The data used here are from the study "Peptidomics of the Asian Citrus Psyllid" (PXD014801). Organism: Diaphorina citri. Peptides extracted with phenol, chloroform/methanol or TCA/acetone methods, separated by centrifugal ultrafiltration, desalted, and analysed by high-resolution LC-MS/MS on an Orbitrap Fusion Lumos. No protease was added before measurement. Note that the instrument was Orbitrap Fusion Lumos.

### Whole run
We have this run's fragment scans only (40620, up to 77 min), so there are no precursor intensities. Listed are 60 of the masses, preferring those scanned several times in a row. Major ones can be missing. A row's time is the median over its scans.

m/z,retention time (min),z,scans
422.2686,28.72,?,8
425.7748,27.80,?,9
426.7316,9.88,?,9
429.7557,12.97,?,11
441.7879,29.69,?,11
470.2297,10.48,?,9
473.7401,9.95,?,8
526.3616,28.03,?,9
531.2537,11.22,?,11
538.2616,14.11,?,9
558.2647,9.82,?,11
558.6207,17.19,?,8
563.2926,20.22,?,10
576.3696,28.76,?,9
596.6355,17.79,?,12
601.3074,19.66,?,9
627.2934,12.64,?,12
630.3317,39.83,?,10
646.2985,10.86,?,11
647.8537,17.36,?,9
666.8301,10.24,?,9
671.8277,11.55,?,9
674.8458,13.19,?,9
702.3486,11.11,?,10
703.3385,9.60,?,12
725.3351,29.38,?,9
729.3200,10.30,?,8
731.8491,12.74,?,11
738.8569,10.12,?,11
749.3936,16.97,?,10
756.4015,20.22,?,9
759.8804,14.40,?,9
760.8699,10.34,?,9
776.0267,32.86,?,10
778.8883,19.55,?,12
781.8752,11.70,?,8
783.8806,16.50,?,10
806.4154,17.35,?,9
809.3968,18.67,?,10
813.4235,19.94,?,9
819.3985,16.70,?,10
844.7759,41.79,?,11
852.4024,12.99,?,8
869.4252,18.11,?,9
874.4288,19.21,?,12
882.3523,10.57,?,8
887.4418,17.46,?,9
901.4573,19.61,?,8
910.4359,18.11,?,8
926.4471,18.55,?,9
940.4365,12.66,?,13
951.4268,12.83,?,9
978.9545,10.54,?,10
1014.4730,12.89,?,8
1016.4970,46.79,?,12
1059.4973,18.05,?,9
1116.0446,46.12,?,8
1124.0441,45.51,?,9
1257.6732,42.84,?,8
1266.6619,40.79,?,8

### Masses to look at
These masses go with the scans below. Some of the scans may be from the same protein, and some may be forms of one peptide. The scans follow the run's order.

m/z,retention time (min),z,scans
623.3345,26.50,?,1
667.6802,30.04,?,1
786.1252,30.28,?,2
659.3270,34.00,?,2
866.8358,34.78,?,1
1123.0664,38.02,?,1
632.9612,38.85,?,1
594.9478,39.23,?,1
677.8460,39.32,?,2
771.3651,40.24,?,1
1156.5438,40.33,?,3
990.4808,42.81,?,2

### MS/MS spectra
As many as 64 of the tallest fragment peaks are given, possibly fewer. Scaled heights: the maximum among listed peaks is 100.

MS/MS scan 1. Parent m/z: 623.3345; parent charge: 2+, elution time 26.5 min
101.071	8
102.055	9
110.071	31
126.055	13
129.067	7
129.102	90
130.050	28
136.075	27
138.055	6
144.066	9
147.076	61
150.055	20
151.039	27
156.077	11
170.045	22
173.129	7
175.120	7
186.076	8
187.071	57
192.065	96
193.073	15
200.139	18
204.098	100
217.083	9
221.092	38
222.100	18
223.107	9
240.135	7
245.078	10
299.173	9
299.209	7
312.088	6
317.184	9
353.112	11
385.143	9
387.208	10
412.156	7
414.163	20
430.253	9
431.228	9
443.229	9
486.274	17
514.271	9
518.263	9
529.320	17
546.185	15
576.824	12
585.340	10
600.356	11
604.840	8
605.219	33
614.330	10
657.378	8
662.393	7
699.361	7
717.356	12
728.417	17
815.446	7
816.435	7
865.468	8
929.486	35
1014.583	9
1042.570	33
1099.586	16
Peptide candidates:
#1 AKVMVAGASGGIGQ (confident, 99%)
Protein: Malate dehydrogenase, mitochondrial (LOC103509286, A0A3Q0IXQ7)
Annotation:
y2 204.098
y1 147.076
y2-NH3 187.071
b11 929.486
b12 1042.570
y1-NH3 130.050
b2 200.139
b5 529.320
b8 728.417
b13 1099.586
y9 717.356
b6 600.356
precursor-H2O++ 614.330
y6 518.263
y3 317.184
b4 430.253
y5 431.228
a12 1014.583
y3-H2O 299.173
immonium Q 101.071
b7 657.378
y10 816.435
b9 815.446
b3 299.209
y1-H2O 129.067

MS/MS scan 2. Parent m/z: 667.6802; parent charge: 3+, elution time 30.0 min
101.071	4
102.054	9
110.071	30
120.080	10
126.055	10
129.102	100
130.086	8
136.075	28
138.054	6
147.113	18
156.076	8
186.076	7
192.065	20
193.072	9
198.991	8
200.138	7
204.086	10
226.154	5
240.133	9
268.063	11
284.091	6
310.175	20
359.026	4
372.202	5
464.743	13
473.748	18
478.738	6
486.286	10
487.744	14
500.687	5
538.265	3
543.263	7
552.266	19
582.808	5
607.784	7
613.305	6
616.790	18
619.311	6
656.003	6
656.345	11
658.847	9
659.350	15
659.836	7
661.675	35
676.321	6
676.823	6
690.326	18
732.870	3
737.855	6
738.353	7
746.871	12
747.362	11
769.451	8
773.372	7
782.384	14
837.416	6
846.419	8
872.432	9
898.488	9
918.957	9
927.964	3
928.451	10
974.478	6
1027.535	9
Peptide candidates:
#1 EKFREFHEEFLAKYK (confident, 99%)
Protein: alanine transaminase (LOC103513332, A0A3Q0J6M8)
Annotation:
y1-H2O 129.102
precursor-H2O+++ 661.675
immonium H 110.071
immonium Y 136.075
y2 310.175
b8++ 552.266
b10++ 690.326
b9++ 616.790
y1 147.113
b7++ 487.744
b12++ 782.384
b11++ 746.871
y10++ 656.345
immonium F 120.080
b2-H2O 240.133
b14-H2O++ 918.957
y8 1027.535
a1 102.054
y13++ 872.432
y7 898.488
y1-NH3 130.086
b13++ 846.419
y6 769.451
b9-H2O++ 607.784
b11-NH3++ 738.353
b8-H2O++ 543.263
int AK 200.138
b12-H2O++ 773.372
b11-H2O++ 737.855
b7 974.478
b7-H2O++ 478.738
b6 837.416
y9++ 582.808
b14++ 927.964

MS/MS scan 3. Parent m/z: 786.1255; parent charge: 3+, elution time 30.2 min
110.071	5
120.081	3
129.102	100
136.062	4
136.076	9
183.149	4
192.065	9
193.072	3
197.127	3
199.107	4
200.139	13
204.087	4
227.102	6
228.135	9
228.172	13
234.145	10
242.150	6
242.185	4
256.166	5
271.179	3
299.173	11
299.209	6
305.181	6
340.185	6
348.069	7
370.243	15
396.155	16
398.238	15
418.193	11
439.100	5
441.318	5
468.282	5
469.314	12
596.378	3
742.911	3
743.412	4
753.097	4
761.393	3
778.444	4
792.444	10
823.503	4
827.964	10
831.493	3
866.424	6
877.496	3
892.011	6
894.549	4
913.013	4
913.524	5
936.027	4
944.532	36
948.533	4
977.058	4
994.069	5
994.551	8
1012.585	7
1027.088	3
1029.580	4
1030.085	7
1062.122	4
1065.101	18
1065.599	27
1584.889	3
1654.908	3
Peptide candidates:
#1 VKAAVPELKKNIAKGEEFVAKS (fairly confident, 90%)
Protein: Malate dehydrogenase, mitochondrial (LOC103509286, A0A3Q0IXQ7)
Annotation:
y17++ 944.532
y20++ iso1 1065.599
y20++ 1065.101
b4 370.243
b2 228.172
b5 469.314
int NIA 299.173
y2 234.145
y19++ iso1 1030.085
int PEL 340.185
y3 305.181
y8 866.424
int AAV 242.150
b3 299.209
y18++ 994.069
int PELK 468.282
a5 441.318
y21+++ 753.097
b18++ 977.058
y19++ 1029.580
b20++ 1062.122
y17-NH3++ 936.027
y15++ 831.493
immonium F 120.081
int PELKK 596.378
int KAA 271.179

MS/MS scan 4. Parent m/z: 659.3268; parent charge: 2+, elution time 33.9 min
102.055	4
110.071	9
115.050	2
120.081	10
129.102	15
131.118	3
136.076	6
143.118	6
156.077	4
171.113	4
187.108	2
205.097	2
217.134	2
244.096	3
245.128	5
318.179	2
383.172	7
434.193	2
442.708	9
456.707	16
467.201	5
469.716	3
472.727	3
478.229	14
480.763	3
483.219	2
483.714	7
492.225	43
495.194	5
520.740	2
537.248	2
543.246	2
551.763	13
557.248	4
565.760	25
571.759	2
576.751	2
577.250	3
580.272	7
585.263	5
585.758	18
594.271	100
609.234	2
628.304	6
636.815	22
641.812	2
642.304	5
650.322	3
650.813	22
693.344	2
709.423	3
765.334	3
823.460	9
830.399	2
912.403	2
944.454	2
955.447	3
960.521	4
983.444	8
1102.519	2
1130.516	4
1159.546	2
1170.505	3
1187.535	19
Peptide candidates:
#1 GGENHNRFAFGI-[Amidated] (confident, 99%)
Protein: Allatostatins (LOC103513243, A0A2U9PG55)
Annotation:
b11++ 594.271
b9++ 492.225
b10++ 565.760
precursor-NH3++ 650.813
b11 1187.535
b11-NH3++ 585.758
b8++ 456.707
immonium F 120.081
immonium H 110.071
y7 823.460
b9 983.444
b7++ 383.172
b9-NH3++ 483.714
a5 467.201
b5 495.194
b11-H2O++ 585.263
b10-NH3++ 557.248
y8 960.521
b10 1130.516
immonium E 102.055
y1 131.118
b7 765.334
b11-NH3 1170.505
a9 955.447
y8++ 480.763
y6 709.423
b3 244.096
precursor-H2O++ 650.322
b8 912.403
a10 1102.519
b2 115.050
int FG 205.097
b9-H2O++ 483.219
b6 609.234
a11 1159.546

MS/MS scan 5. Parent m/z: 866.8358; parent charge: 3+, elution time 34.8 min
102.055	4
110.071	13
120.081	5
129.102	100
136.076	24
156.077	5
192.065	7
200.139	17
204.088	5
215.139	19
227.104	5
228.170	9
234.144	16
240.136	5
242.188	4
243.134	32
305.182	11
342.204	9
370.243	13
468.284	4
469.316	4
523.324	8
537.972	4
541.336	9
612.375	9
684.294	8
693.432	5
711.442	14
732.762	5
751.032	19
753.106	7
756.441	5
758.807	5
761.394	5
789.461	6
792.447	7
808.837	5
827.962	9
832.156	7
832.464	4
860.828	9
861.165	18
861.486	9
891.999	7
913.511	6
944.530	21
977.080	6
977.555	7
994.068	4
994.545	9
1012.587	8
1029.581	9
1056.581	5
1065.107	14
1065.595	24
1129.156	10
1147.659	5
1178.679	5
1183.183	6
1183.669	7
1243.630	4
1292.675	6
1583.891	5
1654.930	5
Compared with scan 3, this peptide measures about 242.13 Da heavier. Shared peaks include scan 3's y2, y3, y17++, y18++, y19++, y20++ and y21+++. Moved by the same mass, divided by the ion's charge: that scan's b3 to 541.336 (b5 here), b4 to 612.375 (b6 here), b5 to 711.442 (b7 here), b20++ to 1183.183 (b22++ here).
Peptide candidates:
#1 ELVKAAVPELKKNIAKGEEFVAKS (fairly confident, 90%)
Protein: Malate dehydrogenase, mitochondrial (LOC103509286, A0A3Q0IXQ7)
Annotation:
b2 243.134
y17++ 944.530
a2 215.139
precursor-NH3+++ 861.165
y2 234.144
y20++ 1065.107
b7 711.442
int VKAA 370.243
y3 305.182
y21++ 1129.156
b5 541.336
precursor-H2O+++ 860.828
b6 612.375
b3 342.204
y19++ 1029.581
b5-H2O 523.324
y21+++ 753.106
y12 1292.675
b22++ 1183.183
y22++ 1178.679
y20-NH3++ 1056.581
b7-H2O 693.432
b21++ 1147.659
immonium F 120.081
int PELK 468.284
y18++ 994.068
a1 102.055

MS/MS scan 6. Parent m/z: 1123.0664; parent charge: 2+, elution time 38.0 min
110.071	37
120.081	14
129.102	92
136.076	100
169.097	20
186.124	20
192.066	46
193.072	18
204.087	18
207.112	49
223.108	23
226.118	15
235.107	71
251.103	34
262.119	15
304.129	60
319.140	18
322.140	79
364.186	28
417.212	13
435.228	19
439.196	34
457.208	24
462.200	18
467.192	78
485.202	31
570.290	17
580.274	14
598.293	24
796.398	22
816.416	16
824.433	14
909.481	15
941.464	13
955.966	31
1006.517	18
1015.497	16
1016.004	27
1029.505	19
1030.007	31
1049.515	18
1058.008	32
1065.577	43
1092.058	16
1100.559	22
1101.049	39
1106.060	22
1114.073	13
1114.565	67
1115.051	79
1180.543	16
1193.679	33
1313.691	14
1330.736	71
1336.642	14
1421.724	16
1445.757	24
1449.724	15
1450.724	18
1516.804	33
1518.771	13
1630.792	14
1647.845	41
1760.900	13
Peptide candidates:
#1 AYSYIMADHKRLPSYNFGL-[Amidated] (confident, 99%)
Protein: Allatostatins (LOC103513243, A0A2U9PG55)
Annotation:
immonium Y 136.076
b3 322.140
b4-H2O 467.192
b2 235.107
y11 1330.736
precursor-NH3++ 1114.565
b3-H2O 304.129
a2 207.112
y9 1065.577
y14 1647.845
immonium H 110.071
int YS 251.103
y13 1516.804
y10 1193.679
b18++ 1058.008
b4 485.202
b17++ iso1 1030.007
b16++ 955.966
int SYI 364.186
b5 598.293
y12 1445.757
a4 457.208
int YS-CO 223.108
y7 796.398
b17++ 1029.505
int PSYN 462.200
int NFG 319.140
b12 iso1 1450.724
a5 570.290
b10 1180.543
int NF 262.119
b12 1449.724
y8 909.481
b11 1336.642
y14++ 824.433
b5-H2O 580.274
y11-NH3 1313.691
immonium F 120.081
y14-NH3 1630.792
precursor-H2O++ 1114.073
y15 1760.900

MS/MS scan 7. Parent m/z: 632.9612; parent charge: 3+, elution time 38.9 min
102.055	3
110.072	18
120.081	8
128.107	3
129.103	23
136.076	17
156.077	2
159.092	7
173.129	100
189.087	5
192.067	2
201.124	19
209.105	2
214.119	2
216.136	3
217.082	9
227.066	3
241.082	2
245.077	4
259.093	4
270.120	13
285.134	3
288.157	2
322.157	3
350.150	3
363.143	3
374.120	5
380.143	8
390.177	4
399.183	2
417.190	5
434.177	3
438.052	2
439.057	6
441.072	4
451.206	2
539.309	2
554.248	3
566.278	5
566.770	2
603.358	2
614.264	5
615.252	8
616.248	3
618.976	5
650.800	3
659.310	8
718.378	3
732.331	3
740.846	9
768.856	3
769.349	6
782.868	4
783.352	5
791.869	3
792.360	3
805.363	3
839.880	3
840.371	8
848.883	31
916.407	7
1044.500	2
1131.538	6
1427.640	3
Peptide candidates:
#1 SISEYWSKFTNHFHN (confident, 99%)
Protein: Uncharacterized protein LOC108253501 (LOC108253501, A0A1S4ELN8)
Annotation:
a2 173.129
y13++ 848.883
b2 201.124
immonium H 110.072
immonium Y 136.076
y2 270.120
int SE 217.082
b12++ 740.846
int SEY 380.143
y13-NH3++ 840.371
immonium F 120.081
y10++ 659.310
y7 916.407
immonium W 159.092
y6 769.349
y9 1131.538
y9++ 566.278
int SE-CO 189.087
y4 554.248
immonium E 102.055
y12++ 805.363
int YW 350.150
y13-H2O++ 839.880
y10-NH3++ 650.800
int SK 216.136
b12-NH3++ 732.331
int YW-CO 322.157
int HF 285.134
b3 288.157
y8 1044.500
b4-H2O 399.183

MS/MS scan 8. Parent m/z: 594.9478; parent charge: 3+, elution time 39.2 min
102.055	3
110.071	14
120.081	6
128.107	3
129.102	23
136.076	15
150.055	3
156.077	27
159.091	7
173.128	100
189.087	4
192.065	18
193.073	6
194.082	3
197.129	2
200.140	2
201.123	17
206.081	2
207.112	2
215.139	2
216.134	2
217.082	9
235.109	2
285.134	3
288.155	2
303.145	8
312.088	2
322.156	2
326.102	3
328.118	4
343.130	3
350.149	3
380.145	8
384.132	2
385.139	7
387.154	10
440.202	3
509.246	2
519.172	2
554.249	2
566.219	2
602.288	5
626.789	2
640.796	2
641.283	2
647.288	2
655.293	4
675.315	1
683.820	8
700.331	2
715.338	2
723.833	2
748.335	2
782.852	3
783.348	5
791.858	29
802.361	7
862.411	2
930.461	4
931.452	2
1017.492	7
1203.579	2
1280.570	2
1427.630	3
Compared with scan 7, the neutral mass is about 114.04 Da lighter. Shared peaks include that scan's b2 and b3. Moved by the same mass: scan 7's y2 to 156.077 (y1 here), y4 to 440.202 (y3 here), y6 to 655.293 (y5 here), y7 to 802.361 (y6 here), y8 to 930.461 (y7 here).
Peptide candidates:
#1 SISEYWSKFTNHFH (confident, 99%)
Protein: Uncharacterized protein LOC108253501 (LOC108253501, A0A1S4ELN8)
Annotation:
a2 173.128
y12++ 791.858
y1 156.077
b2 201.123
immonium Y 136.076
immonium H 110.071
int SE 217.082
int SEY 380.145
y10++ 683.820
y2 303.145
y6 802.361
y8 1017.492
immonium W 159.091
immonium F 120.081
y12-NH3++ 783.348
y9++ 602.288
y7 930.461
int SE-CO 189.087
y5 655.293
y12-H2O++ 782.852
y2-H2O 285.134
y3 440.202
int YW 350.149
immonium E 102.055
y11++ 748.335
y9 1203.579
int SK 216.134
int YW-CO 322.156
b3 288.155
y8++ 509.246
y4 554.249
y10-NH3++ 675.315

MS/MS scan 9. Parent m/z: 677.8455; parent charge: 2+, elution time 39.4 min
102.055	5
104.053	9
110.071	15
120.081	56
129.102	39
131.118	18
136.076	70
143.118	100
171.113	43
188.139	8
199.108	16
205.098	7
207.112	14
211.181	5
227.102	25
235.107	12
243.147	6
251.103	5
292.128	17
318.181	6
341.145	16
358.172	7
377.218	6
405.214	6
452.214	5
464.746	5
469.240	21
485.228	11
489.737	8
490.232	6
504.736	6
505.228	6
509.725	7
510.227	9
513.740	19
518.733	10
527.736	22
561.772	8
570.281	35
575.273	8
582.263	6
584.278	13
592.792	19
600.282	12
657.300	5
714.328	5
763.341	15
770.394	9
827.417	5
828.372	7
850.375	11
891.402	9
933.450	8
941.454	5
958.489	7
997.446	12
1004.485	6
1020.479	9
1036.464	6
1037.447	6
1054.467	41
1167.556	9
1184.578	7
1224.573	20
Peptide candidates:
#1 GLPENKMYSFGL-[Amidated] (confident, 99%)
Protein: Allatostatins (LOC103513243, A0A2U9PG55)
Annotation:
a2 143.118
immonium Y 136.076
immonium F 120.081
b2 171.113
int PE 227.102
int PENK 469.240
b11 1224.573
y10++ 592.792
y1 131.118
int SFG 292.128
int PEN 341.145
int PE-CO 199.108
int PENKMY 763.341
int SF-CO 207.112
b10++ 584.278
int SF 235.107
int PENKM 600.282
b7 770.394
b9 1020.479
immonium M 104.053
b10 1167.556
y2 188.139
b10-H2O++ 575.273
b8 933.450
y10 1184.578
int FG 205.098
y8 958.489
int NK 243.147
y7-NH3 827.417
y8-NH3 941.454
immonium E 102.055
int YS 251.103

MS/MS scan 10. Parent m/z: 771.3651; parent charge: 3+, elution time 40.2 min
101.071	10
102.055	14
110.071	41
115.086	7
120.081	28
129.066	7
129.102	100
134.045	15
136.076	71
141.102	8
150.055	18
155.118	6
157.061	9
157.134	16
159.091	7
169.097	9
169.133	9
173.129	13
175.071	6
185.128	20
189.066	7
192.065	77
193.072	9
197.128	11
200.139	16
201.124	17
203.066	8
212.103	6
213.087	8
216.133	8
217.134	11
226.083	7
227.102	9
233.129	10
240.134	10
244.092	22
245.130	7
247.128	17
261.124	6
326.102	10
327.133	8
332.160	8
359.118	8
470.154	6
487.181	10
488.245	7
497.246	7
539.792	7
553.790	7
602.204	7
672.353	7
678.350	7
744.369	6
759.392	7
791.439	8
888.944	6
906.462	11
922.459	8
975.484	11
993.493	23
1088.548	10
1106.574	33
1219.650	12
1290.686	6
Peptide candidates:
#1 LAYSKDLDSLLADQNEDSSID (confident, 99%)
Protein: Allatostatins (LOC103513243, A0A2U9PG55)
Annotation:
immonium Y 136.076
b10 1106.574
b9 993.493
b2 185.128
y2 247.128
a2 157.134
y1 134.045
immonium E 102.055
b11 1219.650
b8 906.462
b9-H2O 975.484
int DQNE 487.181
immonium Q 101.071
b10-H2O 1088.548
int NED 359.118
b7 791.439
b9-H2O++ 488.245
b9++ 497.246
b6 678.350
b10++ 553.790
b12 1290.686
b16++ 888.944

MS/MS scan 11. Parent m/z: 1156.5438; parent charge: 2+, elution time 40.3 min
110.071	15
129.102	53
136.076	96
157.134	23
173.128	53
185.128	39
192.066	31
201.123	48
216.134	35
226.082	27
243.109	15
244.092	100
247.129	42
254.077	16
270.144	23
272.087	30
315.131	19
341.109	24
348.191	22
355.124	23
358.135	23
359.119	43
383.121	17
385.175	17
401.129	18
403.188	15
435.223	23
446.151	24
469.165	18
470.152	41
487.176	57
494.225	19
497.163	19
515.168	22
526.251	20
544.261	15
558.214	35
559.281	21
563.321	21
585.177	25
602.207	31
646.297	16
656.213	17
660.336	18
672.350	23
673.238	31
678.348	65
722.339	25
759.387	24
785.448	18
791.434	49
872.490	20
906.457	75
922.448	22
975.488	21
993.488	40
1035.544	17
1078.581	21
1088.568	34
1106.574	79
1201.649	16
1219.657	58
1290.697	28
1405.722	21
The same neutral mass as scan 10, in a different charge state and at about the same time. The peaks in common include scan 10's b6, b7, b8, b9, b10, b11, b12 and y2.
Peptide candidates:
#1 LAYSKDLDSLLADQNEDSSID (confident, 99%)
Protein: Allatostatins (LOC103513243, A0A2U9PG55)
Annotation:
immonium Y 136.076
b10 1106.574
b8 906.457
b6 678.348
b11 1219.657
int DQNE 487.176
b7 791.434
int NED 359.119
y2 247.129
b9 993.488
b2 185.128
b10-H2O 1088.568
b12 1290.697
int NEDS 446.151
int NED-H2O 341.109
int DQN 358.135
a2 157.134
b4 435.223
b3 348.191
b9-H2O 975.488
b13 1405.722
a10 1078.581
b5 563.321
int YSKD 494.225
int ADQ 315.131
b6-H2O 660.336
b11-H2O 1201.649

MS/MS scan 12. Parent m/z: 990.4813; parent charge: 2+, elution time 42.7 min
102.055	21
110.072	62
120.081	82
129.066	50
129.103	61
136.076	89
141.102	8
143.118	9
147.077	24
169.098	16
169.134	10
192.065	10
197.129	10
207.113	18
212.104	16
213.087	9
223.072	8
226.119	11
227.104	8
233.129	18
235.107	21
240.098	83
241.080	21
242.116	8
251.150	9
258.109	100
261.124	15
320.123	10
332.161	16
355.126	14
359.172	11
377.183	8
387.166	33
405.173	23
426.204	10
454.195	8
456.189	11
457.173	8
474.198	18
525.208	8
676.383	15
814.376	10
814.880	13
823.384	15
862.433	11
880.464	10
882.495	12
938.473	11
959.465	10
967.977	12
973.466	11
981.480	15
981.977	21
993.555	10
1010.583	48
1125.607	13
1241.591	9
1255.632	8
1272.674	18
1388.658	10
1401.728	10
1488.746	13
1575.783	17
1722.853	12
Peptide candidates:
#1 EQFSSEFDKRLYDFGI-[Amidated] (confident, 99%)
Protein: Allatostatins (LOC103513243, A0A2U9PG55)
Annotation:
b2 258.109
immonium Y 136.076
b2-H2O 240.098
immonium F 120.081
y8 1010.583
b3-H2O 387.166
b3 405.173
a1 102.055
int FS 235.107
b2-NH3 241.080
precursor-NH3++ 981.977
int FS-CO 207.113
y10 1272.674
b4-H2O 474.198
y13 1575.783
b13++ 823.384
precursor-H2O++ 981.480
y9 1125.607
y12 1488.746
b13-NH3++ 814.880
y14 1722.853
y7 882.495
int DFG 320.123
y8-NH3 993.555
b13-H2O++ 814.376
y11 1401.728
a3 377.183
y10-NH3 1255.632

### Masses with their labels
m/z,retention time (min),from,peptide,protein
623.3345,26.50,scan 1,AKVMVAGASGGIGQ,"Malate dehydrogenase, mitochondrial (A0A3Q0IXQ7)"
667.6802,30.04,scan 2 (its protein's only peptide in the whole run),EKFREFHEEFLAKYK,alanine transaminase (A0A3Q0J6M8) (rests on one peptide)
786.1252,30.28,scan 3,VKAAVPELKKNIAKGEEFVAKS,"Malate dehydrogenase, mitochondrial (A0A3Q0IXQ7)"
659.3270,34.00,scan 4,GGENHNRFAFGI-[Amidated],Allatostatins (A0A2U9PG55)
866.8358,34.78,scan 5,ELVKAAVPELKKNIAKGEEFVAKS,"Malate dehydrogenase, mitochondrial (A0A3Q0IXQ7)"
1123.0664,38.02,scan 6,AYSYIMADHKRLPSYNFGL-[Amidated],Allatostatins (A0A2U9PG55)
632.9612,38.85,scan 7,SISEYWSKFTNHFHN,Uncharacterized protein LOC108253501 (A0A1S4ELN8)
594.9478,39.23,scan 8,SISEYWSKFTNHFH,Uncharacterized protein LOC108253501 (A0A1S4ELN8)
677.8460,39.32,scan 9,GLPENKMYSFGL-[Amidated],Allatostatins (A0A2U9PG55)
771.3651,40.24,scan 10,LAYSKDLDSLLADQNEDSSID,Allatostatins (A0A2U9PG55)
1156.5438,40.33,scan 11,LAYSKDLDSLLADQNEDSSID,Allatostatins (A0A2U9PG55)
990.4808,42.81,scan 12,EQFSSEFDKRLYDFGI-[Amidated],Allatostatins (A0A2U9PG55)

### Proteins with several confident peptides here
- Scans 1, 3 and 5: 3 peptides of Malate dehydrogenase, mitochondrial (LOC103509286, A0A3Q0IXQ7). These scans cover residues 26-39 and 226-249 of its 249 residues.
- Scans 4, 6, 9, 10, 11 and 12: 5 peptides of Allatostatins (LOC103513243, A0A2U9PG55). These scans cover residues 22-37, 41-59, 63-74, 78-98 and 136-147 of its 181 residues.
- Scans 7 and 8: 2 peptides of Uncharacterized protein LOC108253501 (LOC108253501, A0A1S4ELN8). These scans cover residues 24-38 of its 245 residues.